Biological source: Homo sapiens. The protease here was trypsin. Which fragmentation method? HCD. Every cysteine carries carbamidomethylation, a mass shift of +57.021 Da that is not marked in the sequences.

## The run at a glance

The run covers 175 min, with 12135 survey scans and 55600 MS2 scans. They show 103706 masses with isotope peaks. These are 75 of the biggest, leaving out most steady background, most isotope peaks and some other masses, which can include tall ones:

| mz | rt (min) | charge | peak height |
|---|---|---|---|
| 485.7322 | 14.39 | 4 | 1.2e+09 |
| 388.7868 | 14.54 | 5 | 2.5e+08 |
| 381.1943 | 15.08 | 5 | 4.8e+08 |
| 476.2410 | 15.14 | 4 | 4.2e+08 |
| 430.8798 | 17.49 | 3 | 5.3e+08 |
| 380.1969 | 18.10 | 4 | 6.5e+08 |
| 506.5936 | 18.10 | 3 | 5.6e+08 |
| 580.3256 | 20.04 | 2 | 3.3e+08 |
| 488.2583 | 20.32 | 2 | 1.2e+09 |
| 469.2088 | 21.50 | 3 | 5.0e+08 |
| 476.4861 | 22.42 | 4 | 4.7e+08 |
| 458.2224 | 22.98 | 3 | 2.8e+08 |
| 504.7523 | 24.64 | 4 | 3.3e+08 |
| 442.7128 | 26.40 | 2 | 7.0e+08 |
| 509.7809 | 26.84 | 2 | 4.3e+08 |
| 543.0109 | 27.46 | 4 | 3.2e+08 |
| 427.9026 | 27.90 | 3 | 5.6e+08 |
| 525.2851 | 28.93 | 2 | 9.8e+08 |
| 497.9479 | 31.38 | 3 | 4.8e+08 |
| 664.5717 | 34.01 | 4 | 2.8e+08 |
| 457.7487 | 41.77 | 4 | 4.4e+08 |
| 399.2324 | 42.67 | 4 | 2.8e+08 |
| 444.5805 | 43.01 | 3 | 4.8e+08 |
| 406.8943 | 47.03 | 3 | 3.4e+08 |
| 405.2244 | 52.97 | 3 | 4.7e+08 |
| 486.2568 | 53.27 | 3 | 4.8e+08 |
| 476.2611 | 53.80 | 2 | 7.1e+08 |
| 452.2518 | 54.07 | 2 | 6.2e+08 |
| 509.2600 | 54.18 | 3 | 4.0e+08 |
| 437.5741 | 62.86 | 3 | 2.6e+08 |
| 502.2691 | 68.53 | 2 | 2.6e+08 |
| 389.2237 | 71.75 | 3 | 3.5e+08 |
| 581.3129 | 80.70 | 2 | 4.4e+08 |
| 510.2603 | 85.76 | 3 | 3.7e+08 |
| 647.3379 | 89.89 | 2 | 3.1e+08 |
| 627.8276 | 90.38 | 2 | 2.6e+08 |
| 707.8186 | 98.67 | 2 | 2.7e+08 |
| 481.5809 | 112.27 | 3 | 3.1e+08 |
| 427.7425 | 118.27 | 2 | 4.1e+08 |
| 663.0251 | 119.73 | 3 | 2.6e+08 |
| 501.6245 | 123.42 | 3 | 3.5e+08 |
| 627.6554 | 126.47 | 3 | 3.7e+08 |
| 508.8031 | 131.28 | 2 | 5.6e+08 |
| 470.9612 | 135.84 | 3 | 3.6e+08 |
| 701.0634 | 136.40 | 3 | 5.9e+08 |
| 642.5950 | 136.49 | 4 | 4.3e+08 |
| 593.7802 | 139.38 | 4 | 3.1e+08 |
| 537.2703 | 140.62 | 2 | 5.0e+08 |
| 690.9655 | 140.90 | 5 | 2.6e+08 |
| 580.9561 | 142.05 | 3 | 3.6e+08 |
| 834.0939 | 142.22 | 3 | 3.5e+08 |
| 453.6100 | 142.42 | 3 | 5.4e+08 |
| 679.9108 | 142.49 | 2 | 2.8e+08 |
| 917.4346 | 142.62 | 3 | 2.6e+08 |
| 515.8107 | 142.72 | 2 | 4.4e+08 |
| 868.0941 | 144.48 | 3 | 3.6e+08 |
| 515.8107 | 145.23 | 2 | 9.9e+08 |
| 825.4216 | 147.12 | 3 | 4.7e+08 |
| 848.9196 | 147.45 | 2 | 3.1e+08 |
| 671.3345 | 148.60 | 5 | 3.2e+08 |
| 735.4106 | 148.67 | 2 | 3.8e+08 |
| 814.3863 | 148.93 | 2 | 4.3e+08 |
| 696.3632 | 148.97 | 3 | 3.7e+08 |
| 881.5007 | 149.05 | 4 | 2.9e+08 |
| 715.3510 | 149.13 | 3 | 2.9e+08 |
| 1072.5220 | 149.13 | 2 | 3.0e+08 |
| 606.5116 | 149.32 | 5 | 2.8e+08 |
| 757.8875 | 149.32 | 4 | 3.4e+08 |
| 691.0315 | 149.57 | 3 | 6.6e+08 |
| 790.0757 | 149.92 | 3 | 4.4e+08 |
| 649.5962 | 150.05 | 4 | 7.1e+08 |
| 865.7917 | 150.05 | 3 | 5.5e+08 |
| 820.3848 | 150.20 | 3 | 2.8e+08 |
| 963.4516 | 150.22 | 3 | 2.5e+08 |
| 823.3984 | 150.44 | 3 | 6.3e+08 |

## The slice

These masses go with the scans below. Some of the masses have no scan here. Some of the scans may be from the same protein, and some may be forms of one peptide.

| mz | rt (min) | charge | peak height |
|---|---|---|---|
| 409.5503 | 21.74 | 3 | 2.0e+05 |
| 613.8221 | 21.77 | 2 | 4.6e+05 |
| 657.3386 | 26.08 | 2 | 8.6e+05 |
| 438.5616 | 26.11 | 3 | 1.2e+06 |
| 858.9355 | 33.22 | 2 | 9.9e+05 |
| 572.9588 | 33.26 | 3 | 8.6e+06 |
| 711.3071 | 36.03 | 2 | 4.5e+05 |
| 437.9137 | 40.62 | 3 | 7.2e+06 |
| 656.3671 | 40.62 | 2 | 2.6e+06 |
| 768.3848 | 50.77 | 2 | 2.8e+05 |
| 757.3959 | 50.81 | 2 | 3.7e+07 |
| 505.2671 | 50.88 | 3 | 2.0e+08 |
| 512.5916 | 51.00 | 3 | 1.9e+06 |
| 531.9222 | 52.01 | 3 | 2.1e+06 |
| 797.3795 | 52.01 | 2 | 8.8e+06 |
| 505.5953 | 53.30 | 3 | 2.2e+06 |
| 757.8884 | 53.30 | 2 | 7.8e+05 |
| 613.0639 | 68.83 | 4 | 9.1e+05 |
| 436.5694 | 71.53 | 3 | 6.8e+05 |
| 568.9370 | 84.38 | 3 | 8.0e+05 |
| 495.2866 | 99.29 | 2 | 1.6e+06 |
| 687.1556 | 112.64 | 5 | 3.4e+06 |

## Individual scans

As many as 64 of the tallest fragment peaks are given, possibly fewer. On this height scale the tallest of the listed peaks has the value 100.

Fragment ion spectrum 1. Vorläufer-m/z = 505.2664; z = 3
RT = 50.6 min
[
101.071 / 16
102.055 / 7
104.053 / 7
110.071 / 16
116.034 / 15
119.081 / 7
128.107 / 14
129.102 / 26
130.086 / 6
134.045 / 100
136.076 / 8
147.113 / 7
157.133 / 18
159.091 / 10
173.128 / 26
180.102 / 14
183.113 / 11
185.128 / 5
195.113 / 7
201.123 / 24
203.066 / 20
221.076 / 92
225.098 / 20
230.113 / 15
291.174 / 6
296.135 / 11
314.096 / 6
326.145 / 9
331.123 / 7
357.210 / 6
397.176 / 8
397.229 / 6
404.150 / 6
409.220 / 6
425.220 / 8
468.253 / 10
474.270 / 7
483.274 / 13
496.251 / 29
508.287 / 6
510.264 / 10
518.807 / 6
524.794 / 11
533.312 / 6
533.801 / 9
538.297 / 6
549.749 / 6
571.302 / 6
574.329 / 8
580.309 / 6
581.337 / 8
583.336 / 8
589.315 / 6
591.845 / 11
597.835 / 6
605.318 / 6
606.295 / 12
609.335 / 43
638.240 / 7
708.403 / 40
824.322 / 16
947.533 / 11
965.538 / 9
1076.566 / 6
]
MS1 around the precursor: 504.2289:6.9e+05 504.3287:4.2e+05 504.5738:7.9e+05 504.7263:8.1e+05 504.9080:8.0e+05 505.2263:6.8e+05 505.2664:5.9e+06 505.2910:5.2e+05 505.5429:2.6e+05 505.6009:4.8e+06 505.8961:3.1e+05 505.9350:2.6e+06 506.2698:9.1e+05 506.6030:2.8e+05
Putative IDs:
- VTSHAIVKEVTQSD, 99%
Assignments:
[
101.071 / 16 (Imm-Q)
102.055 / 7 (Imm-E)
104.053 / 7 (unassigned)
110.071 / 16 (Imm-H)
116.034 / 15 (y1-H2O)
119.081 / 7 (unassigned)
128.107 / 14 (unassigned)
129.102 / 26 (unassigned)
130.086 / 6 (unassigned)
134.045 / 100 (y1)
136.076 / 8 (unassigned)
147.113 / 7 (unassigned)
157.133 / 18 (AI-CO internal)
159.091 / 10 (unassigned)
173.128 / 26 (a2)
180.102 / 14 (unassigned)
183.113 / 11 (b2-H2O)
185.128 / 5 (AI internal)
195.113 / 7 (unassigned)
201.123 / 24 (b2)
203.066 / 20 (y2-H2O)
221.076 / 92 (y2)
225.098 / 20 (SH internal)
230.113 / 15 (TQ internal)
291.174 / 6 (unassigned)
296.135 / 11 (SHA internal)
314.096 / 6 (unassigned)
326.145 / 9 (TSH internal)
331.123 / 7 (y3-H2O)
357.210 / 6 (VKE internal)
397.176 / 8 (unassigned)
397.229 / 6 (unassigned)
404.150 / 6 (unassigned)
409.220 / 6 (SHAI internal)
425.220 / 8 (unassigned)
468.253 / 10 (a5)
474.270 / 7 (b9-H2O 2+)
483.274 / 13 (b9 2+)
496.251 / 29 (b5)
508.287 / 6 (unassigned)
510.264 / 10 (unassigned)
518.807 / 6 (unassigned)
524.794 / 11 (unassigned)
533.312 / 6 (unassigned)
533.801 / 9 (unassigned)
538.297 / 6 (unassigned)
549.749 / 6 (unassigned)
571.302 / 6 (unassigned)
574.329 / 8 (b11-H2O 2+)
580.309 / 6 (unassigned)
581.337 / 8 (a6)
583.336 / 8 (b11 2+)
589.315 / 6 (unassigned)
591.845 / 11 (unassigned)
597.835 / 6 (unassigned)
605.318 / 6 (unassigned)
606.295 / 12 (unassigned)
609.335 / 43 (b6)
638.240 / 7 (unassigned)
708.403 / 40 (b7)
824.322 / 16 (unassigned)
947.533 / 11 (b9-H2O)
965.538 / 9 (b9)
1076.566 / 6 (unassigned)
]

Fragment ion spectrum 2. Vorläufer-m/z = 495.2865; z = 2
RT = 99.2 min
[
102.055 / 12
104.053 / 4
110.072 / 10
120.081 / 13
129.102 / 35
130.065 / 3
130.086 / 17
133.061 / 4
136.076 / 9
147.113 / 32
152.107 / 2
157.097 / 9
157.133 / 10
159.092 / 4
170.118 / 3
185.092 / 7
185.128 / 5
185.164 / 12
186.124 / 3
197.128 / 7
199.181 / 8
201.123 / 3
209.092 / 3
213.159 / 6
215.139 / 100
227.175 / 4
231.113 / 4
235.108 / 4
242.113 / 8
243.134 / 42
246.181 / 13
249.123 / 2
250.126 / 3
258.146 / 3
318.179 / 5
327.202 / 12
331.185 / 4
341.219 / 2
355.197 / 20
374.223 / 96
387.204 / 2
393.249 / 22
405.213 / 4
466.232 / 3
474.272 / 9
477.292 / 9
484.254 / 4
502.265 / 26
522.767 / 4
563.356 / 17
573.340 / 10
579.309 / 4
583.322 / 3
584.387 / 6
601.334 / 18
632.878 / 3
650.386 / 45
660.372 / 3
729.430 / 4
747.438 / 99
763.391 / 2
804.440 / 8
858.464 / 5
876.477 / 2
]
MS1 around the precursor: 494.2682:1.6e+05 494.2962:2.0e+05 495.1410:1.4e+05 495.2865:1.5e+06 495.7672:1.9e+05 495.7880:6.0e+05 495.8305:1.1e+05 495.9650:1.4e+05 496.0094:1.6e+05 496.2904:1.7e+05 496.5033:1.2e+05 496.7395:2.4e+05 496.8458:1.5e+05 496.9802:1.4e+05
Putative IDs:
- LEPSGIFVK, 99%
Assignments:
[
102.055 / 12 (Imm-E)
104.053 / 4 (unassigned)
110.072 / 10 (unassigned)
120.081 / 13 (Imm-F)
129.102 / 35 (y1-H2O)
130.065 / 3 (unassigned)
130.086 / 17 (y1-NH3)
133.061 / 4 (unassigned)
136.076 / 9 (unassigned)
147.113 / 32 (y1)
152.107 / 2 (unassigned)
157.097 / 9 (PS-CO internal)
157.133 / 10 (unassigned)
159.092 / 4 (unassigned)
170.118 / 3 (unassigned)
185.092 / 7 (PS internal)
185.128 / 5 (unassigned)
185.164 / 12 (unassigned)
186.124 / 3 (unassigned)
197.128 / 7 (unassigned)
199.181 / 8 (unassigned)
201.123 / 3 (unassigned)
209.092 / 3 (unassigned)
213.159 / 6 (unassigned)
215.139 / 100 (a2)
227.175 / 4 (unassigned)
231.113 / 4 (unassigned)
235.108 / 4 (unassigned)
242.113 / 8 (PSG internal)
243.134 / 42 (b2)
246.181 / 13 (y2)
249.123 / 2 (unassigned)
250.126 / 3 (unassigned)
258.146 / 3 (SGI internal)
318.179 / 5 (GIF internal)
327.202 / 12 (unassigned)
331.185 / 4 (unassigned)
341.219 / 2 (unassigned)
355.197 / 20 (PSGI internal)
374.223 / 96 (y7 2+)
387.204 / 2 (unassigned)
393.249 / 22 (y3)
405.213 / 4 (SGIF internal)
466.232 / 3 (b5-H2O)
474.272 / 9 (unassigned)
477.292 / 9 (unassigned)
484.254 / 4 (unassigned)
502.265 / 26 (PSGIF internal)
522.767 / 4 (unassigned)
563.356 / 17 (y5)
573.340 / 10 (unassigned)
579.309 / 4 (b6-H2O)
583.322 / 3 (unassigned)
584.387 / 6 (unassigned)
601.334 / 18 (PSGIFV internal)
632.878 / 3 (unassigned)
650.386 / 45 (y6)
660.372 / 3 (unassigned)
729.430 / 4 (y7-H2O)
747.438 / 99 (y7)
763.391 / 2 (unassigned)
804.440 / 8 (unassigned)
858.464 / 5 (y8-H2O)
876.477 / 2 (y8)
]

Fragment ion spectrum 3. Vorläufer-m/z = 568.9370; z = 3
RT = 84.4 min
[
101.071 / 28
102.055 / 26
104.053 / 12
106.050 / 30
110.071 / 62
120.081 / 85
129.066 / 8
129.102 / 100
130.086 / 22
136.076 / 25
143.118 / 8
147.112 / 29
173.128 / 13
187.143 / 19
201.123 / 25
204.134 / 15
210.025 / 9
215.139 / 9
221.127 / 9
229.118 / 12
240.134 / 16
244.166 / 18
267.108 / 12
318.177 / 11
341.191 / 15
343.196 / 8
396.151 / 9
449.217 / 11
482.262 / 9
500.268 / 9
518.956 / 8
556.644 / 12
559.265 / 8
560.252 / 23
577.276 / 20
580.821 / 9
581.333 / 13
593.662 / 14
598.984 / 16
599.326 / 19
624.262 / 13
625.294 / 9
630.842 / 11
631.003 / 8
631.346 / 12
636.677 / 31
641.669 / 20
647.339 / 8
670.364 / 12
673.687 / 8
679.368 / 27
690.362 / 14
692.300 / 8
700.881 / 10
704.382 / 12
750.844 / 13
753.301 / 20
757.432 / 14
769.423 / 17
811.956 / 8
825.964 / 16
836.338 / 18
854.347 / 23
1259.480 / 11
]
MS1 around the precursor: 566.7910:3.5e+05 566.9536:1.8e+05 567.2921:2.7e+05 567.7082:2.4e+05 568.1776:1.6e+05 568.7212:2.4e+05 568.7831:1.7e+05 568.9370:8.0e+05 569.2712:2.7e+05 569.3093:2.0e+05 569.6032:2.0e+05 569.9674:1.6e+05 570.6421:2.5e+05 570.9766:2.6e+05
Putative IDs:
- VEEHEETFEEKLVS, 99%
Assignments:
[
101.071 / 28 (unassigned)
102.055 / 26 (Imm-E)
104.053 / 12 (unassigned)
106.050 / 30 (y1)
110.071 / 62 (Imm-H)
120.081 / 85 (Imm-F)
129.066 / 8 (unassigned)
129.102 / 100 (unassigned)
130.086 / 22 (unassigned)
136.076 / 25 (unassigned)
143.118 / 8 (unassigned)
147.112 / 29 (unassigned)
173.128 / 13 (unassigned)
187.143 / 19 (unassigned)
201.123 / 25 (a2)
204.134 / 15 (unassigned)
210.025 / 9 (unassigned)
215.139 / 9 (y4-NH3 2+)
221.127 / 9 (unassigned)
229.118 / 12 (b2)
240.134 / 16 (unassigned)
244.166 / 18 (unassigned)
267.108 / 12 (unassigned)
318.177 / 11 (unassigned)
341.191 / 15 (unassigned)
343.196 / 8 (unassigned)
396.151 / 9 (EEH internal)
449.217 / 11 (unassigned)
482.262 / 9 (unassigned)
500.268 / 9 (EEKL internal)
518.956 / 8 (unassigned)
556.644 / 12 (unassigned)
559.265 / 8 (unassigned)
560.252 / 23 (unassigned)
577.276 / 20 (unassigned)
580.821 / 9 (unassigned)
581.333 / 13 (unassigned)
593.662 / 14 (unassigned)
598.984 / 16 (unassigned)
599.326 / 19 (unassigned)
624.262 / 13 (b5)
625.294 / 9 (unassigned)
630.842 / 11 (unassigned)
631.003 / 8 (unassigned)
631.346 / 12 (unassigned)
636.677 / 31 (unassigned)
641.669 / 20 (unassigned)
647.339 / 8 (unassigned)
670.364 / 12 (unassigned)
673.687 / 8 (unassigned)
679.368 / 27 (unassigned)
690.362 / 14 (unassigned)
692.300 / 8 (unassigned)
700.881 / 10 (unassigned)
704.382 / 12 (y6)
750.844 / 13 (b12 2+)
753.301 / 20 (b6)
757.432 / 14 (unassigned)
769.423 / 17 (unassigned)
811.956 / 8 (unassigned)
825.964 / 16 (unassigned)
836.338 / 18 (b7-H2O)
854.347 / 23 (b7)
1259.480 / 11 (unassigned)
]

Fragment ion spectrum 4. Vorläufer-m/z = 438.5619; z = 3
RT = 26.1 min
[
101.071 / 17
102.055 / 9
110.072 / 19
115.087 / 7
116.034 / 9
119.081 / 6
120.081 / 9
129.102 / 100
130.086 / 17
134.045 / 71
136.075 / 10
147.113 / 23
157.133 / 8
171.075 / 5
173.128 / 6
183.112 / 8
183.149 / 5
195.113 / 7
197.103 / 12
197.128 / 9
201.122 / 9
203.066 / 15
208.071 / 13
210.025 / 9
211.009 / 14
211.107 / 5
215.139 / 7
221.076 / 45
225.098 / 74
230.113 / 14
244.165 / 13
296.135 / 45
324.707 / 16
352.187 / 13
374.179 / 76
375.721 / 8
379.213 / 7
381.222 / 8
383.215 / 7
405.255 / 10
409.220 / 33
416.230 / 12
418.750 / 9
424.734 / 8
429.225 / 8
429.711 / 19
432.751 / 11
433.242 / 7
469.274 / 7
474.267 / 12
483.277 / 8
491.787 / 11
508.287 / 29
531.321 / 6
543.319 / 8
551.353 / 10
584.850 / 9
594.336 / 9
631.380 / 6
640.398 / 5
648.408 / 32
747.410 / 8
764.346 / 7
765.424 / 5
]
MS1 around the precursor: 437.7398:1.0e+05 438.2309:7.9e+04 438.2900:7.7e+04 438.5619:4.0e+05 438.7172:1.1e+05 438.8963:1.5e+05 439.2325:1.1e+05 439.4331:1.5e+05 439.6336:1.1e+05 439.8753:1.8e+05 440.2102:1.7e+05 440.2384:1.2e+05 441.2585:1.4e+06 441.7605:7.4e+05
Relative to scan 1, this peptide measures about 200.11 Da lighter. The peaks in common include scan 1's y1 and y2. Shifted by that mass, divided by the ion's charge: that scan's b5 to 296.135 (b3 here), b6 to 409.220 (b4 here), b7 to 508.287 (b5 here), b9 to 765.424 (b7 here), b9 2+ to 383.215 (b7 2+ here).
Putative IDs:
- SHAIVKEVTQSD, 99%
Assignments:
[
101.071 / 17 (Imm-Q)
102.055 / 9 (Imm-E)
110.072 / 19 (Imm-H)
115.087 / 7 (unassigned)
116.034 / 9 (y1-H2O)
119.081 / 6 (unassigned)
120.081 / 9 (unassigned)
129.102 / 100 (unassigned)
130.086 / 17 (unassigned)
134.045 / 71 (y1)
136.075 / 10 (unassigned)
147.113 / 23 (unassigned)
157.133 / 8 (unassigned)
171.075 / 5 (unassigned)
173.128 / 6 (unassigned)
183.112 / 8 (unassigned)
183.149 / 5 (unassigned)
195.113 / 7 (unassigned)
197.103 / 12 (a2)
197.128 / 9 (unassigned)
201.122 / 9 (unassigned)
203.066 / 15 (y2-H2O)
208.071 / 13 (unassigned)
210.025 / 9 (unassigned)
211.009 / 14 (unassigned)
211.107 / 5 (unassigned)
215.139 / 7 (unassigned)
221.076 / 45 (y2)
225.098 / 74 (b2)
230.113 / 14 (unassigned)
244.165 / 13 (unassigned)
296.135 / 45 (b3)
324.707 / 16 (unassigned)
352.187 / 13 (unassigned)
374.179 / 76 (unassigned)
375.721 / 8 (unassigned)
379.213 / 7 (unassigned)
381.222 / 8 (a4)
383.215 / 7 (b7 2+)
405.255 / 10 (unassigned)
409.220 / 33 (b4)
416.230 / 12 (unassigned)
418.750 / 9 (unassigned)
424.734 / 8 (unassigned)
429.225 / 8 (unassigned)
429.711 / 19 (unassigned)
432.751 / 11 (b8 2+)
433.242 / 7 (unassigned)
469.274 / 7 (unassigned)
474.267 / 12 (b9-H2O 2+)
483.277 / 8 (b9 2+)
491.787 / 11 (unassigned)
508.287 / 29 (b5)
531.321 / 6 (unassigned)
543.319 / 8 (unassigned)
551.353 / 10 (unassigned)
584.850 / 9 (unassigned)
594.336 / 9 (unassigned)
631.380 / 6 (unassigned)
640.398 / 5 (unassigned)
648.408 / 32 (unassigned)
747.410 / 8 (b7-H2O)
764.346 / 7 (unassigned)
765.424 / 5 (b7)
]

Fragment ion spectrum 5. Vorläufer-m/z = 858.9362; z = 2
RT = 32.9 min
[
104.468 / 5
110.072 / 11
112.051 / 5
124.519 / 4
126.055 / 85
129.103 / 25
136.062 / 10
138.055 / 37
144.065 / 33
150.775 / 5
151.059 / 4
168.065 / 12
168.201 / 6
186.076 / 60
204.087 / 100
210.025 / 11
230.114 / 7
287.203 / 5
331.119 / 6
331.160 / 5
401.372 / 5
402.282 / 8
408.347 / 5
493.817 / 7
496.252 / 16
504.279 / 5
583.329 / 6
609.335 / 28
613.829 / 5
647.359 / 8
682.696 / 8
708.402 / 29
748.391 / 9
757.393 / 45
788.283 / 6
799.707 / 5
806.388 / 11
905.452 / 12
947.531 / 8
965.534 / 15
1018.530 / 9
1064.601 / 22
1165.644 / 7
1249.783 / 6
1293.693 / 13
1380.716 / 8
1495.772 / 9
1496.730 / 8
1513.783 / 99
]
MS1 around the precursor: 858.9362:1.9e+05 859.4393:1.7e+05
Putative IDs:
- VTSHAIVKEVTQSD plus O-linked sugar of composition HexNAc1 (+203.079 Da), site not determined, 90%
Assignments:
[
104.468 / 5 (unassigned)
110.072 / 11 (Imm-H)
112.051 / 5 (unassigned)
124.519 / 4 (unassigned)
126.055 / 85 (unassigned)
129.103 / 25 (unassigned)
136.062 / 10 (unassigned)
138.055 / 37 (HexNAc fragment)
144.065 / 33 (HexNAc fragment)
150.775 / 5 (unassigned)
151.059 / 4 (unassigned)
168.065 / 12 (HexNAc-2H2O)
168.201 / 6 (unassigned)
186.076 / 60 (HexNAc-H2O)
204.087 / 100 (HexNAc)
210.025 / 11 (unassigned)
230.114 / 7 (TQ internal)
287.203 / 5 (unassigned)
331.119 / 6 (y3-H2O)
331.160 / 5 (unassigned)
401.372 / 5 (unassigned)
402.282 / 8 (unassigned)
408.347 / 5 (unassigned)
493.817 / 7 (unassigned)
496.252 / 16 (b5)
504.279 / 5 (unassigned)
583.329 / 6 (b11 2+)
609.335 / 28 (b6)
613.829 / 5 (y11 2+)
647.359 / 8 (b12 2+)
682.696 / 8 (unassigned)
708.402 / 29 (b7)
748.391 / 9 (unassigned)
757.393 / 45 (Y0 2+)
788.283 / 6 (unassigned)
799.707 / 5 (unassigned)
806.388 / 11 (y7)
905.452 / 12 (y8)
947.531 / 8 (b9-H2O)
965.534 / 15 (b9)
1018.530 / 9 (y9)
1064.601 / 22 (b10)
1165.644 / 7 (b11)
1249.783 / 6 (unassigned)
1293.693 / 13 (b12)
1380.716 / 8 (unassigned)
1495.772 / 9 (unassigned)
1496.730 / 8 (unassigned)
1513.783 / 99 (Y0)
]

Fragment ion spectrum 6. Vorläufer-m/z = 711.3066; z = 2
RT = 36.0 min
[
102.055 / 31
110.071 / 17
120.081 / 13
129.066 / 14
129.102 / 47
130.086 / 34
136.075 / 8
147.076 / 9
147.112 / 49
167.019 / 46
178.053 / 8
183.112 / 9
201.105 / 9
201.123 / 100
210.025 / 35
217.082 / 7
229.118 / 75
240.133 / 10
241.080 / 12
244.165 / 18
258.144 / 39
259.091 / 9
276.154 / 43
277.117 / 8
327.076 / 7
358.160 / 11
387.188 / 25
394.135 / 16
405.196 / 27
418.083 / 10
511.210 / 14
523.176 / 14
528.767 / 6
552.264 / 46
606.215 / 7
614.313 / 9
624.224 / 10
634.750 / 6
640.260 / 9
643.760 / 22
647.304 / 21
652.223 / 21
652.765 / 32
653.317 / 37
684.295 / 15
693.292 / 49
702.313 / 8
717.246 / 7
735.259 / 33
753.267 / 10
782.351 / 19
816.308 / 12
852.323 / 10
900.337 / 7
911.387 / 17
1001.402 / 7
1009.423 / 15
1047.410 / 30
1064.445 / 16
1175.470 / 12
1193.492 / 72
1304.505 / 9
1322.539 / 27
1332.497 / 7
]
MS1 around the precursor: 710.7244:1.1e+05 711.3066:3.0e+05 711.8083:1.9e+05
Putative IDs:
- VEEH[+15.9949]EETFEEK, 90%
Assignments:
[
102.055 / 31 (Imm-E)
110.071 / 17 (Imm-H)
120.081 / 13 (Imm-F)
129.066 / 14 (unassigned)
129.102 / 47 (y1-H2O)
130.086 / 34 (y1-NH3)
136.075 / 8 (unassigned)
147.076 / 9 (unassigned)
147.112 / 49 (y1)
167.019 / 46 (unassigned)
178.053 / 8 (unassigned)
183.112 / 9 (unassigned)
201.105 / 9 (unassigned)
201.123 / 100 (a2)
210.025 / 35 (unassigned)
217.082 / 7 (unassigned)
229.118 / 75 (b2)
240.133 / 10 (unassigned)
241.080 / 12 (EE-H2O internal)
244.165 / 18 (unassigned)
258.144 / 39 (y2-H2O)
259.091 / 9 (EE internal)
276.154 / 43 (y2)
277.117 / 8 (FE internal)
327.076 / 7 (unassigned)
358.160 / 11 (b3)
387.188 / 25 (y3-H2O)
394.135 / 16 (unassigned)
405.196 / 27 (y3)
418.083 / 10 (unassigned)
511.210 / 14 (b4)
523.176 / 14 (unassigned)
528.767 / 6 (unassigned)
552.264 / 46 (y4)
606.215 / 7 (unassigned)
614.313 / 9 (unassigned)
624.224 / 10 (unassigned)
634.750 / 6 (unassigned)
640.260 / 9 (b5)
643.760 / 22 (unassigned)
647.304 / 21 (unassigned)
652.223 / 21 (unassigned)
652.765 / 32 (y10-H2O 2+)
653.317 / 37 (y5)
684.295 / 15 (unassigned)
693.292 / 49 (unassigned)
702.313 / 8 (unassigned)
717.246 / 7 (unassigned)
735.259 / 33 (unassigned)
753.267 / 10 (unassigned)
782.351 / 19 (y6)
816.308 / 12 (unassigned)
852.323 / 10 (b7-H2O)
900.337 / 7 (unassigned)
911.387 / 17 (y7)
1001.402 / 7 (unassigned)
1009.423 / 15 (unassigned)
1047.410 / 30 (y8-NH3)
1064.445 / 16 (y8)
1175.470 / 12 (y9-H2O)
1193.492 / 72 (y9)
1304.505 / 9 (y10-H2O)
1322.539 / 27 (y10)
1332.497 / 7 (unassigned)
]

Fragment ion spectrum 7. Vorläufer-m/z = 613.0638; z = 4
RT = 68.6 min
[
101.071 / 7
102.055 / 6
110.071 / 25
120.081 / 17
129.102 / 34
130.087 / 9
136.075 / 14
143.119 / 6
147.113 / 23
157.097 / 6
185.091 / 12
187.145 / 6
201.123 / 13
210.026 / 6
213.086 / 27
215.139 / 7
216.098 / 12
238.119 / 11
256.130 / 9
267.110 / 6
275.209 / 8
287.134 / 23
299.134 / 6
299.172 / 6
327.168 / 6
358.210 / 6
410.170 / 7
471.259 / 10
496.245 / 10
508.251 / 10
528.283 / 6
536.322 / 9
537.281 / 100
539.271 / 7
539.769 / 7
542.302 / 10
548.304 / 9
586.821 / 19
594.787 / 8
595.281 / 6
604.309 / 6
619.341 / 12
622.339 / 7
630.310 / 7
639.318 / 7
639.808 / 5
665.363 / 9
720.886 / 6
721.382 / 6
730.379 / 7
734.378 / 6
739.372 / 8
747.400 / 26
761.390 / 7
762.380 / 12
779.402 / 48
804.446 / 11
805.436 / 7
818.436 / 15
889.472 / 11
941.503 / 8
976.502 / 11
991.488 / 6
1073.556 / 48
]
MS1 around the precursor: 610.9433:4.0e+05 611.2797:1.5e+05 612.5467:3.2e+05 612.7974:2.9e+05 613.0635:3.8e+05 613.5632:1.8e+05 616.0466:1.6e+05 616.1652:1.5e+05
Putative IDs:
- LTIHAENPDSQAVPSAAGAASGEKK, 99%
Assignments:
[
101.071 / 7 (Imm-Q)
102.055 / 6 (Imm-E)
110.071 / 25 (Imm-H)
120.081 / 17 (unassigned)
129.102 / 34 (y1-H2O)
130.087 / 9 (y1-NH3)
136.075 / 14 (unassigned)
143.119 / 6 (unassigned)
147.113 / 23 (y1)
157.097 / 6 (PS-CO internal)
185.091 / 12 (PS internal)
187.145 / 6 (a2)
201.123 / 13 (unassigned)
210.026 / 6 (unassigned)
213.086 / 27 (PD internal)
215.139 / 7 (b2)
216.098 / 12 (SQ internal)
238.119 / 11 (PSA-H2O internal)
256.130 / 9 (PSA internal)
267.110 / 6 (unassigned)
275.209 / 8 (y2)
287.134 / 23 (SQA internal)
299.134 / 6 (unassigned)
299.172 / 6 (QAV internal)
327.168 / 6 (PSAA internal)
358.210 / 6 (unassigned)
410.170 / 7 (unassigned)
471.259 / 10 (unassigned)
496.245 / 10 (b9 2+)
508.251 / 10 (unassigned)
528.283 / 6 (y12-H2O 2+)
536.322 / 9 (b5)
537.281 / 100 (y12 2+)
539.271 / 7 (unassigned)
539.769 / 7 (b10 2+)
542.302 / 10 (unassigned)
548.304 / 9 (y5)
586.821 / 19 (y13 2+)
594.787 / 8 (b11-H2O 2+)
595.281 / 6 (b11-NH3 2+)
604.309 / 6 (unassigned)
619.341 / 12 (y6)
622.339 / 7 (y14 2+)
630.310 / 7 (b12-H2O 2+)
639.318 / 7 (b12 2+)
639.808 / 5 (unassigned)
665.363 / 9 (b6)
720.886 / 6 (y16-H2O 2+)
721.382 / 6 (y16-NH3 2+)
730.379 / 7 (y8-NH3)
734.378 / 6 (unassigned)
739.372 / 8 (unassigned)
747.400 / 26 (y8)
761.390 / 7 (b7-H2O)
762.380 / 12 (b7-NH3)
779.402 / 48 (b7)
804.446 / 11 (unassigned)
805.436 / 7 (unassigned)
818.436 / 15 (y9)
889.472 / 11 (y10)
941.503 / 8 (unassigned)
976.502 / 11 (y11)
991.488 / 6 (b9)
1073.556 / 48 (y12)
]

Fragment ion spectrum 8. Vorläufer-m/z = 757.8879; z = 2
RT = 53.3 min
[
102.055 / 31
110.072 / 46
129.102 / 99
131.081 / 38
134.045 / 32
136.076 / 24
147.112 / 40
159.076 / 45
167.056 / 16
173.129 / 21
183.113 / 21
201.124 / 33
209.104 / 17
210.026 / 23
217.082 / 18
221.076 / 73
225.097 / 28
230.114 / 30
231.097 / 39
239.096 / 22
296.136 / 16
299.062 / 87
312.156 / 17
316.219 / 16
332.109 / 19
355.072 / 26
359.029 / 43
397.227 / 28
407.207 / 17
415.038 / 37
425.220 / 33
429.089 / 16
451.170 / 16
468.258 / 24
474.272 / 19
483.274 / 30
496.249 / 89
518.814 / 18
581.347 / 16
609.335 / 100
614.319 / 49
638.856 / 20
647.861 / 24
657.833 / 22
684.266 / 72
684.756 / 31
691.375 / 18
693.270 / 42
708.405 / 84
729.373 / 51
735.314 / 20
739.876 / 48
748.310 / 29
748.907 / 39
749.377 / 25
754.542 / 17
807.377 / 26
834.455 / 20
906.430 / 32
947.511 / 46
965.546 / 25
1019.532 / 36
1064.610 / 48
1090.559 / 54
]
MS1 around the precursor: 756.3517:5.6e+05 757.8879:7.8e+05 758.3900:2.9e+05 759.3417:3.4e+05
Against scan 1, this peptide measures about 0.98 Da heavier. Shared peaks include scan 1's b2, b5, b6, b7, b9, b9 2+, y1 and y2.
Putative IDs:
- VTSHAIVKEVTQ[+0.9840]SD, 98%
Assignments:
[
102.055 / 31 (Imm-E)
110.072 / 46 (Imm-H)
129.102 / 99 (unassigned)
131.081 / 38 (unassigned)
134.045 / 32 (y1)
136.076 / 24 (unassigned)
147.112 / 40 (unassigned)
159.076 / 45 (unassigned)
167.056 / 16 (unassigned)
173.129 / 21 (a2)
183.113 / 21 (b2-H2O)
201.124 / 33 (b2)
209.104 / 17 (HA internal)
210.026 / 23 (unassigned)
217.082 / 18 (Q[+0.9840]S internal)
221.076 / 73 (y2)
225.097 / 28 (SH internal)
230.114 / 30 (unassigned)
231.097 / 39 (TQ[+0.9840] internal)
239.096 / 22 (unassigned)
296.136 / 16 (SHA internal)
299.062 / 87 (unassigned)
312.156 / 17 (unassigned)
316.219 / 16 (unassigned)
332.109 / 19 (y3-H2O)
355.072 / 26 (unassigned)
359.029 / 43 (unassigned)
397.227 / 28 (unassigned)
407.207 / 17 (b4-H2O)
415.038 / 37 (unassigned)
425.220 / 33 (b4)
429.089 / 16 (unassigned)
451.170 / 16 (y4)
468.258 / 24 (a5)
474.272 / 19 (b9-H2O 2+)
483.274 / 30 (b9 2+)
496.249 / 89 (b5)
518.814 / 18 (unassigned)
581.347 / 16 (unassigned)
609.335 / 100 (b6)
614.319 / 49 (y11 2+)
638.856 / 20 (b12-H2O 2+)
647.861 / 24 (b12 2+)
657.833 / 22 (y12 2+)
684.266 / 72 (unassigned)
684.756 / 31 (unassigned)
691.375 / 18 (b13 2+)
693.270 / 42 (unassigned)
708.405 / 84 (b7)
729.373 / 51 (unassigned)
735.314 / 20 (unassigned)
739.876 / 48 (unassigned)
748.310 / 29 (unassigned)
748.907 / 39 (unassigned)
749.377 / 25 (prec-NH3 2+)
754.542 / 17 (unassigned)
807.377 / 26 (y7)
834.455 / 20 (unassigned)
906.430 / 32 (y8)
947.511 / 46 (unassigned)
965.546 / 25 (b9)
1019.532 / 36 (y9)
1064.610 / 48 (b10)
1090.559 / 54 (y10)
]

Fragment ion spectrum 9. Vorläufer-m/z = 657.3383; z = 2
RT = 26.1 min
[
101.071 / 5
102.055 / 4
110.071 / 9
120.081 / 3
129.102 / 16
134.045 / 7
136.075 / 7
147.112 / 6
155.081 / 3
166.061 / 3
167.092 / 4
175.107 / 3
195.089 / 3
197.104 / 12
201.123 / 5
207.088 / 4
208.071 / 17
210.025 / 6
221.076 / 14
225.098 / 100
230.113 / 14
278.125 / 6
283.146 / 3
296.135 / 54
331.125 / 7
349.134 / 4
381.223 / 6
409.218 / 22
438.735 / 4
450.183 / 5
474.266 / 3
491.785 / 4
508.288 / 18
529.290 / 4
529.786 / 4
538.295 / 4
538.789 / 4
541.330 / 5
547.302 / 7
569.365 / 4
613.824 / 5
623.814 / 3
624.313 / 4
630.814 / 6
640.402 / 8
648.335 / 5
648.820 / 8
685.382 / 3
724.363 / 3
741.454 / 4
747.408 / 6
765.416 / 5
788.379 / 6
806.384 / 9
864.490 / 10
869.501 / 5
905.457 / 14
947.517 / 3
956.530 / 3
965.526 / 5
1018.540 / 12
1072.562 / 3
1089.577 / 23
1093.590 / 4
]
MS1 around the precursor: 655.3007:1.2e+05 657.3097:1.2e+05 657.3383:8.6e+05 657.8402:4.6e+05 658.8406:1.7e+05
The same neutral mass as scan 4, at another charge and at about the same time. Recurring here: that scan's b2, b3, b4, b5, b7, y1 and y2.
Putative IDs:
- SHAIVKEVTQSD, 99%
Assignments:
[
101.071 / 5 (Imm-Q)
102.055 / 4 (Imm-E)
110.071 / 9 (Imm-H)
120.081 / 3 (unassigned)
129.102 / 16 (unassigned)
134.045 / 7 (y1)
136.075 / 7 (unassigned)
147.112 / 6 (unassigned)
155.081 / 3 (unassigned)
166.061 / 3 (unassigned)
167.092 / 4 (unassigned)
175.107 / 3 (unassigned)
195.089 / 3 (unassigned)
197.104 / 12 (a2)
201.123 / 5 (VT internal)
207.088 / 4 (b2-H2O)
208.071 / 17 (unassigned)
210.025 / 6 (unassigned)
221.076 / 14 (y2)
225.098 / 100 (b2)
230.113 / 14 (TQ internal)
278.125 / 6 (b3-H2O)
283.146 / 3 (unassigned)
296.135 / 54 (b3)
331.125 / 7 (y3-H2O)
349.134 / 4 (y3)
381.223 / 6 (a4)
409.218 / 22 (b4)
438.735 / 4 (unassigned)
450.183 / 5 (y4)
474.266 / 3 (b9-H2O 2+)
491.785 / 4 (unassigned)
508.288 / 18 (b5)
529.290 / 4 (unassigned)
529.786 / 4 (unassigned)
538.295 / 4 (b10-H2O 2+)
538.789 / 4 (b10-NH3 2+)
541.330 / 5 (unassigned)
547.302 / 7 (b10 2+)
569.365 / 4 (unassigned)
613.824 / 5 (y11 2+)
623.814 / 3 (unassigned)
624.313 / 4 (unassigned)
630.814 / 6 (unassigned)
640.402 / 8 (unassigned)
648.335 / 5 (prec-H2O 2+)
648.820 / 8 (prec-NH3 2+)
685.382 / 3 (unassigned)
724.363 / 3 (unassigned)
741.454 / 4 (unassigned)
747.408 / 6 (b7-H2O)
765.416 / 5 (b7)
788.379 / 6 (y7-H2O)
806.384 / 9 (y7)
864.490 / 10 (b8)
869.501 / 5 (unassigned)
905.457 / 14 (y8)
947.517 / 3 (unassigned)
956.530 / 3 (unassigned)
965.526 / 5 (unassigned)
1018.540 / 12 (y9)
1072.562 / 3 (y10-NH3)
1089.577 / 23 (y10)
1093.590 / 4 (b10)
]

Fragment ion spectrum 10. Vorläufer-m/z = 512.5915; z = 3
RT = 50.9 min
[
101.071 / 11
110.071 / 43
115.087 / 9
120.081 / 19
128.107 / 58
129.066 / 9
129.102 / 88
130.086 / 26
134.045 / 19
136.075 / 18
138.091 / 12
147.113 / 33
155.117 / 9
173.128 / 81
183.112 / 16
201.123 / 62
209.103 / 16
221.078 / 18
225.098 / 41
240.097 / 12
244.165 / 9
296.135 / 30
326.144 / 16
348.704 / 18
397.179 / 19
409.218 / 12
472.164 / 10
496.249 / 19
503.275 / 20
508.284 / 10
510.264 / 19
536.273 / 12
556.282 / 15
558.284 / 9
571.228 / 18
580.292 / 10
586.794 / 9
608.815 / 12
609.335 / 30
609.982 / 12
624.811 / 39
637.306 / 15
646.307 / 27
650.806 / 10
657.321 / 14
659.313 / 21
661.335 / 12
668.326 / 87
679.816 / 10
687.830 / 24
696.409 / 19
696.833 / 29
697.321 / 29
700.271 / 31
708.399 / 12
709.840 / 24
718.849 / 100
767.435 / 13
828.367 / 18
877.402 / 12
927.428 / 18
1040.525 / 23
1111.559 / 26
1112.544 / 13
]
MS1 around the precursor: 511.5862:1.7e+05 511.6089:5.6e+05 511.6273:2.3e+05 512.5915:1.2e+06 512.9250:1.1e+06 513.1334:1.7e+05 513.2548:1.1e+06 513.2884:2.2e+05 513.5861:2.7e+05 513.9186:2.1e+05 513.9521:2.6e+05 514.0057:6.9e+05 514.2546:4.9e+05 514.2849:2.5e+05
Putative IDs: unidentified

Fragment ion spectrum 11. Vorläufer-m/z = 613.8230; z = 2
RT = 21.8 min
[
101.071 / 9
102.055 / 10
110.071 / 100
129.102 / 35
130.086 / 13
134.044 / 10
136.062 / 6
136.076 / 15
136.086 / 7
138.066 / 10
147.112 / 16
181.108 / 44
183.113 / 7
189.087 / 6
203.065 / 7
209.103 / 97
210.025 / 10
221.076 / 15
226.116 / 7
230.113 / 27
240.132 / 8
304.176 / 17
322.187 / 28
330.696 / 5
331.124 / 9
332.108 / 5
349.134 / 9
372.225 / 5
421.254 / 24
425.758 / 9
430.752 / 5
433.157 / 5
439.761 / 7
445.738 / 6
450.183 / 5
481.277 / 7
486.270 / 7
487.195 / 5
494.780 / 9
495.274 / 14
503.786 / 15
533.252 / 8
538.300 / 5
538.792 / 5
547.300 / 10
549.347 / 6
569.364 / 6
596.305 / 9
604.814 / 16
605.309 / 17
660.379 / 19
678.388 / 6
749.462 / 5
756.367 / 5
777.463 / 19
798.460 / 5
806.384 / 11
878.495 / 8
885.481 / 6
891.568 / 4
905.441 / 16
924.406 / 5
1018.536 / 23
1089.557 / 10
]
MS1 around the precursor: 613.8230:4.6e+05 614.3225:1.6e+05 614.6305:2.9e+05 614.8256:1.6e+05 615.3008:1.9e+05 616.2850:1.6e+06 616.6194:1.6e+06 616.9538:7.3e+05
Against scan 9, this peptide measures about 87.03 Da lighter. Recurring here: that scan's y1, y2, y3, y4, y7, y8, y9 and y10. Shifted by that mass: scan 9's b3 to 209.103 (b2 here), b4 to 322.187 (b3 here), b5 to 421.254 (b4 here), b7 to 678.388 (b6 here), b8 to 777.463 (b7 here).
Putative IDs:
- HAIVKEVTQSD, 99%
Assignments:
[
101.071 / 9 (Imm-Q)
102.055 / 10 (Imm-E)
110.071 / 100 (Imm-H)
129.102 / 35 (unassigned)
130.086 / 13 (unassigned)
134.044 / 10 (y1)
136.062 / 6 (unassigned)
136.076 / 15 (unassigned)
136.086 / 7 (unassigned)
138.066 / 10 (unassigned)
147.112 / 16 (unassigned)
181.108 / 44 (a2)
183.113 / 7 (unassigned)
189.087 / 6 (unassigned)
203.065 / 7 (y2-H2O)
209.103 / 97 (b2)
210.025 / 10 (unassigned)
221.076 / 15 (y2)
226.116 / 7 (unassigned)
230.113 / 27 (TQ internal)
240.132 / 8 (unassigned)
304.176 / 17 (b3-H2O)
322.187 / 28 (b3)
330.696 / 5 (b6-H2O 2+)
331.124 / 9 (y3-H2O)
332.108 / 5 (y3-NH3)
349.134 / 9 (y3)
372.225 / 5 (unassigned)
421.254 / 24 (b4)
425.758 / 9 (unassigned)
430.752 / 5 (b8-H2O 2+)
433.157 / 5 (y4-NH3)
439.761 / 7 (b8 2+)
445.738 / 6 (unassigned)
450.183 / 5 (y4)
481.277 / 7 (unassigned)
486.270 / 7 (unassigned)
487.195 / 5 (unassigned)
494.780 / 9 (b9-H2O 2+)
495.274 / 14 (b9-NH3 2+)
503.786 / 15 (b9 2+)
533.252 / 8 (unassigned)
538.300 / 5 (b10-H2O 2+)
538.792 / 5 (b10-NH3 2+)
547.300 / 10 (b10 2+)
549.347 / 6 (b5)
569.364 / 6 (unassigned)
596.305 / 9 (unassigned)
604.814 / 16 (prec-H2O 2+)
605.309 / 17 (prec-NH3 2+)
660.379 / 19 (b6-H2O)
678.388 / 6 (b6)
749.462 / 5 (a7)
756.367 / 5 (unassigned)
777.463 / 19 (b7)
798.460 / 5 (unassigned)
806.384 / 11 (y7)
878.495 / 8 (b8)
885.481 / 6 (unassigned)
891.568 / 4 (unassigned)
905.441 / 16 (y8)
924.406 / 5 (unassigned)
1018.536 / 23 (y9)
1089.557 / 10 (y10)
]

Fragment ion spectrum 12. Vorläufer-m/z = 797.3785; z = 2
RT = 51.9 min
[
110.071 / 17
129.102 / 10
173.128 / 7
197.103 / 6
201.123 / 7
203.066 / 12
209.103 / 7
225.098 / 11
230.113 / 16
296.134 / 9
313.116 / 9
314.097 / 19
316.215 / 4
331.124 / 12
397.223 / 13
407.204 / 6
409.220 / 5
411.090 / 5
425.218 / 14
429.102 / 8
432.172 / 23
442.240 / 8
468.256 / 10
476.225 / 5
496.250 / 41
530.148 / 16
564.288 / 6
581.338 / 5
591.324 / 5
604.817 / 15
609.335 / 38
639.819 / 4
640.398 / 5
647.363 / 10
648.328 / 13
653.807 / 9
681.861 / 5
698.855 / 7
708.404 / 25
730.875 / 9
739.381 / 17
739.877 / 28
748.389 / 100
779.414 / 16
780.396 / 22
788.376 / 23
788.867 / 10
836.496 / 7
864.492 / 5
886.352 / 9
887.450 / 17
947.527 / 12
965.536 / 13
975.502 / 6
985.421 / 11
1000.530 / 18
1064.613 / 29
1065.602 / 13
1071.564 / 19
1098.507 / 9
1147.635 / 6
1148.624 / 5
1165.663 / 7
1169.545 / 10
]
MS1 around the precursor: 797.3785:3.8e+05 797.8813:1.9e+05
Compared with scan 1, the neutral mass is about 79.97 Da heavier. The peaks in common include that scan's b2, b5, b6, b7 and b9.
Putative IDs:
- VTSHAIVKEVTQS[+79.9663]D, 98%
Assignments:
[
110.071 / 17 (Imm-H)
129.102 / 10 (unassigned)
173.128 / 7 (a2)
197.103 / 6 (SH-CO internal)
201.123 / 7 (b2)
203.066 / 12 (y2-H3PO4)
209.103 / 7 (HA internal)
225.098 / 11 (SH internal)
230.113 / 16 (TQ internal)
296.134 / 9 (SHA internal)
313.116 / 9 (unassigned)
314.097 / 19 (unassigned)
316.215 / 4 (unassigned)
331.124 / 12 (y3-H3PO4)
397.223 / 13 (unassigned)
407.204 / 6 (b4-H2O)
409.220 / 5 (SHAI internal)
411.090 / 5 (y3-H2O)
425.218 / 14 (b4)
429.102 / 8 (y3)
432.172 / 23 (y4-H3PO4)
442.240 / 8 (unassigned)
468.256 / 10 (a5)
476.225 / 5 (unassigned)
496.250 / 41 (b5)
530.148 / 16 (y4)
564.288 / 6 (unassigned)
581.338 / 5 (a6)
591.324 / 5 (b6-H2O)
604.817 / 15 (y11-H3PO4 2+)
609.335 / 38 (b6)
639.819 / 4 (unassigned)
640.398 / 5 (unassigned)
647.363 / 10 (b12 2+)
648.328 / 13 (y12-H3PO4 2+)
653.807 / 9 (y11 2+)
681.861 / 5 (b13-H3PO4 2+)
698.855 / 7 (y13-H3PO4 2+)
708.404 / 25 (b7)
730.875 / 9 (unassigned)
739.381 / 17 (unassigned)
739.877 / 28 (unassigned)
748.389 / 100 (prec-H3PO4 2+)
779.414 / 16 (unassigned)
780.396 / 22 (unassigned)
788.376 / 23 (prec-H2O 2+)
788.867 / 10 (prec-NH3 2+)
836.496 / 7 (b8)
864.492 / 5 (unassigned)
886.352 / 9 (y7)
887.450 / 17 (y8-H3PO4)
947.527 / 12 (b9-H2O)
965.536 / 13 (b9)
975.502 / 6 (unassigned)
985.421 / 11 (y8)
1000.530 / 18 (y9-H3PO4)
1064.613 / 29 (b10)
1065.602 / 13 (unassigned)
1071.564 / 19 (y10-H3PO4)
1098.507 / 9 (y9)
1147.635 / 6 (b11-H2O)
1148.624 / 5 (b11-NH3)
1165.663 / 7 (b11)
1169.545 / 10 (y10)
]

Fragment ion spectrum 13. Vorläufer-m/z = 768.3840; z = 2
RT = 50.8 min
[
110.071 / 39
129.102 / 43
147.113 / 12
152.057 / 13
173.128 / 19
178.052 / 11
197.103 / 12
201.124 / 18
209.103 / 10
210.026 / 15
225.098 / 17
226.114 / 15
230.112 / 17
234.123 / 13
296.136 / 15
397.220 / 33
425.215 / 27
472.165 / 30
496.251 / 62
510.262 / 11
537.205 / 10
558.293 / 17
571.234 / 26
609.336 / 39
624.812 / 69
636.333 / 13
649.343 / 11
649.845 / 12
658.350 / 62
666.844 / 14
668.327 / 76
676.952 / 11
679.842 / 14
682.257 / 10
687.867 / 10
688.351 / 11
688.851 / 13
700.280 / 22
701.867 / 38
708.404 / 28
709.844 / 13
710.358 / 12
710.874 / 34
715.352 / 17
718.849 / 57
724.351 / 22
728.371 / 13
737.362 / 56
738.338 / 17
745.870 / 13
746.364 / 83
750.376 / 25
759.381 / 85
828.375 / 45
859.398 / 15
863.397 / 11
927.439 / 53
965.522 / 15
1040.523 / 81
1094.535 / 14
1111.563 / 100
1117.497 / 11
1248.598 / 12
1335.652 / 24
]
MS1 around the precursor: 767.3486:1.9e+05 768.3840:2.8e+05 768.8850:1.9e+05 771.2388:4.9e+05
Putative IDs: unknown

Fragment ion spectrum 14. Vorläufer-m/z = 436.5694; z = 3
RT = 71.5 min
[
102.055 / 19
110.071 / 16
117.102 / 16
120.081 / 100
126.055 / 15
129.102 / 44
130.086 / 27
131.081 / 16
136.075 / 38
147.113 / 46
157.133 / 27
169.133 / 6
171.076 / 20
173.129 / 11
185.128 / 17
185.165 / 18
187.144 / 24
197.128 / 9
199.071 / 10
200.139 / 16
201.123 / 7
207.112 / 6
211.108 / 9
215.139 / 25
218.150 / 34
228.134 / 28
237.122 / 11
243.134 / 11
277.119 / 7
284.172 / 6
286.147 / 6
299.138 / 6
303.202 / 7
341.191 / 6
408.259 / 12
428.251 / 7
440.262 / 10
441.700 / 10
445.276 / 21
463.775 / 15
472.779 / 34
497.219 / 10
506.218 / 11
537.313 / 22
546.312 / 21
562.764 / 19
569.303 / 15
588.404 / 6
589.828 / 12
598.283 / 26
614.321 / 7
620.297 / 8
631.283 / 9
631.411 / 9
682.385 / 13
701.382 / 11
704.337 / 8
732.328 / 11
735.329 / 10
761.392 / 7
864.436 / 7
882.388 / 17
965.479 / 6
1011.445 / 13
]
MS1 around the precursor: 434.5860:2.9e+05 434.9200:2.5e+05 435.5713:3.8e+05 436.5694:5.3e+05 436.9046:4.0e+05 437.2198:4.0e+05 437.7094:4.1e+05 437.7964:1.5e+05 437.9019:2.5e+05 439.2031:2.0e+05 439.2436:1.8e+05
Putative IDs:
- ESFERTINIAK, 99%
Assignments:
[
102.055 / 19 (a1)
110.071 / 16 (unassigned)
117.102 / 16 (unassigned)
120.081 / 100 (Imm-F)
126.055 / 15 (unassigned)
129.102 / 44 (y1-H2O)
130.086 / 27 (y1-NH3)
131.081 / 16 (unassigned)
136.075 / 38 (unassigned)
147.113 / 46 (y1)
157.133 / 27 (unassigned)
169.133 / 6 (unassigned)
171.076 / 20 (unassigned)
173.129 / 11 (unassigned)
185.128 / 17 (unassigned)
185.165 / 18 (unassigned)
187.144 / 24 (unassigned)
197.128 / 9 (unassigned)
199.071 / 10 (b2-H2O)
200.139 / 16 (y2-H2O)
201.123 / 7 (y2-NH3)
207.112 / 6 (unassigned)
211.108 / 9 (unassigned)
215.139 / 25 (unassigned)
218.150 / 34 (y2)
228.134 / 28 (unassigned)
237.122 / 11 (unassigned)
243.134 / 11 (unassigned)
277.119 / 7 (unassigned)
284.172 / 6 (unassigned)
286.147 / 6 (unassigned)
299.138 / 6 (unassigned)
303.202 / 7 (unassigned)
341.191 / 6 (unassigned)
408.259 / 12 (y7 2+)
428.251 / 7 (y4-NH3)
440.262 / 10 (unassigned)
441.700 / 10 (unassigned)
445.276 / 21 (y4)
463.775 / 15 (y8-H2O 2+)
472.779 / 34 (y8 2+)
497.219 / 10 (unassigned)
506.218 / 11 (unassigned)
537.313 / 22 (y9-H2O 2+)
546.312 / 21 (y9 2+)
562.764 / 19 (unassigned)
569.303 / 15 (unassigned)
588.404 / 6 (unassigned)
589.828 / 12 (y10 2+)
598.283 / 26 (unassigned)
614.321 / 7 (unassigned)
620.297 / 8 (unassigned)
631.283 / 9 (b5-H2O)
631.411 / 9 (unassigned)
682.385 / 13 (unassigned)
701.382 / 11 (unassigned)
704.337 / 8 (unassigned)
732.328 / 11 (b6-H2O)
735.329 / 10 (unassigned)
761.392 / 7 (unassigned)
864.436 / 7 (unassigned)
882.388 / 17 (unassigned)
965.479 / 6 (unassigned)
1011.445 / 13 (unassigned)
]

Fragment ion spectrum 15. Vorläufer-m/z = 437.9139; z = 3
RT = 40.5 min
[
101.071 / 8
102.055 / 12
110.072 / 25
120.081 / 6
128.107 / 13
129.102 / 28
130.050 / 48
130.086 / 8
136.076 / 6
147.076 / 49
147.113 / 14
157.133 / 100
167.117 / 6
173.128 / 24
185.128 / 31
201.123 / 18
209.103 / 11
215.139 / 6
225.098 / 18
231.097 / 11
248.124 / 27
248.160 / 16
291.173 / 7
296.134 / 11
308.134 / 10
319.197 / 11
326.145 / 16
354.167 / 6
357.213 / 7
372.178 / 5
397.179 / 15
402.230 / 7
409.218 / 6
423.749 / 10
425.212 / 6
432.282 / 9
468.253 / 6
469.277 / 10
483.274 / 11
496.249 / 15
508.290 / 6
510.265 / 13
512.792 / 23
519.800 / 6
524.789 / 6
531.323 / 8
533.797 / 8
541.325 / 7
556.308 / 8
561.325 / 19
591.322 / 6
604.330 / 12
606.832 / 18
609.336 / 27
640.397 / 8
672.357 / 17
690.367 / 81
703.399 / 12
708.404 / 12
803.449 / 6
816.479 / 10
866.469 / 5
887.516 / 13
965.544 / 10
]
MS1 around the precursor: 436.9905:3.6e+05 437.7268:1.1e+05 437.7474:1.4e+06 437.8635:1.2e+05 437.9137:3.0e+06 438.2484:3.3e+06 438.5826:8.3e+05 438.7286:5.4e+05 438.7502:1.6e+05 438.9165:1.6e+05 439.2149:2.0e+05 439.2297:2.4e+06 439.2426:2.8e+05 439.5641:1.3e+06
Against scan 1, this peptide measures about 202.06 Da lighter. Recurring here: that scan's b2, b5, b6, b7, b9 and b9 2+.
Putative IDs:
- VTSHAIVKEVTQ, 99%
Assignments:
[
101.071 / 8 (Imm-Q)
102.055 / 12 (Imm-E)
110.072 / 25 (Imm-H)
120.081 / 6 (unassigned)
128.107 / 13 (unassigned)
129.102 / 28 (unassigned)
130.050 / 48 (y1-NH3)
130.086 / 8 (unassigned)
136.076 / 6 (unassigned)
147.076 / 49 (y1)
147.113 / 14 (unassigned)
157.133 / 100 (unassigned)
167.117 / 6 (unassigned)
173.128 / 24 (a2)
185.128 / 31 (unassigned)
201.123 / 18 (b2)
209.103 / 11 (unassigned)
215.139 / 6 (unassigned)
225.098 / 18 (unassigned)
231.097 / 11 (y2-NH3)
248.124 / 27 (y2)
248.160 / 16 (unassigned)
291.173 / 7 (unassigned)
296.134 / 11 (SHA internal)
308.134 / 10 (TSH-H2O internal)
319.197 / 11 (unassigned)
326.145 / 16 (TSH internal)
354.167 / 6 (unassigned)
357.213 / 7 (VKE internal)
372.178 / 5 (unassigned)
397.179 / 15 (unassigned)
402.230 / 7 (unassigned)
409.218 / 6 (SHAI internal)
423.749 / 10 (unassigned)
425.212 / 6 (b4)
432.282 / 9 (unassigned)
468.253 / 6 (a5)
469.277 / 10 (unassigned)
483.274 / 11 (b9 2+)
496.249 / 15 (b5)
508.290 / 6 (unassigned)
510.265 / 13 (unassigned)
512.792 / 23 (y9 2+)
519.800 / 6 (unassigned)
524.789 / 6 (unassigned)
531.323 / 8 (unassigned)
533.797 / 8 (unassigned)
541.325 / 7 (unassigned)
556.308 / 8 (y10 2+)
561.325 / 19 (unassigned)
591.322 / 6 (b6-H2O)
604.330 / 12 (y5)
606.832 / 18 (y11 2+)
609.336 / 27 (b6)
640.397 / 8 (unassigned)
672.357 / 17 (unassigned)
690.367 / 81 (unassigned)
703.399 / 12 (y6)
708.404 / 12 (b7)
803.449 / 6 (unassigned)
816.479 / 10 (y7)
866.469 / 5 (unassigned)
887.516 / 13 (y8)
965.544 / 10 (b9)
]

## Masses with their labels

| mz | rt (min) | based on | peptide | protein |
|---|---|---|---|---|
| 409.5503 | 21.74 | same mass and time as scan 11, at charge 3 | HAIVKEVTQSD | NEFM |
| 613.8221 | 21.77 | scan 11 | HAIVKEVTQSD | NEFM |
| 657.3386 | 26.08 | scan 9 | SHAIVKEVTQSD | NEFM |
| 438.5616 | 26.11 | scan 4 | SHAIVKEVTQSD | NEFM |
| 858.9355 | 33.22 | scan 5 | VTSHAIVKEVTQSD and O-linked sugar of composition HexNAc1 (+203.079 Da), position not fixed by the fragments | NEFM |
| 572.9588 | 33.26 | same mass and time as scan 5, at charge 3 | VTSHAIVKEVTQSD with O-linked sugar of composition HexNAc1 (+203.079 Da) (unlocalised) | NEFM |
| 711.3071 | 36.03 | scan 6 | VEEH[+15.9949]EETFEEK | NEFM |
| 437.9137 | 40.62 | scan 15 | VTSHAIVKEVTQ | NEFM |
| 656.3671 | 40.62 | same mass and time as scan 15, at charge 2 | VTSHAIVKEVTQ | NEFM |
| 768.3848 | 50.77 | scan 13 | unknown | - |
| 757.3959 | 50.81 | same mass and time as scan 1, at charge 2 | VTSHAIVKEVTQSD | NEFM |
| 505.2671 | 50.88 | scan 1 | VTSHAIVKEVTQSD | NEFM |
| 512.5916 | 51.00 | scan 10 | unknown | - |
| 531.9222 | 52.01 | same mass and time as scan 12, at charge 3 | VTSHAIVKEVTQS[+79.9663]D | NEFM |
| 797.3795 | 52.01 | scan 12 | VTSHAIVKEVTQS[+79.9663]D | NEFM |
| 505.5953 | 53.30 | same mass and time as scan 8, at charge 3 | VTSHAIVKEVTQ[+0.9840]SD | NEFM |
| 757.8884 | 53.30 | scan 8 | VTSHAIVKEVTQ[+0.9840]SD | NEFM |
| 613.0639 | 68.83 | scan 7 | LTIHAENPDSQAVPSAAGAASGEKK | MPDZ |
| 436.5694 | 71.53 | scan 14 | ESFERTINIAK | MPDZ |
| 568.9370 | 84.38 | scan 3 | VEEHEETFEEKLVS | NEFM |
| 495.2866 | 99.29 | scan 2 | LEPSGIFVK | MPDZ |
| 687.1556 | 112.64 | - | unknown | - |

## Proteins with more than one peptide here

- Scans 1, 3, 4, 5, 6, 8, 9, 11, 12 and 15: 6 peptides of Neurofilament medium polypeptide (NEFM, P07197). These scans cover residues 883-896 and 903-916 of its 916 residues.
- Scans 2, 7 and 14: 3 peptides of Multiple PDZ domain protein (MPDZ, O75970). These scans cover residues 400-408, 1003-1013 and 1558-1582 of its 2070 residues.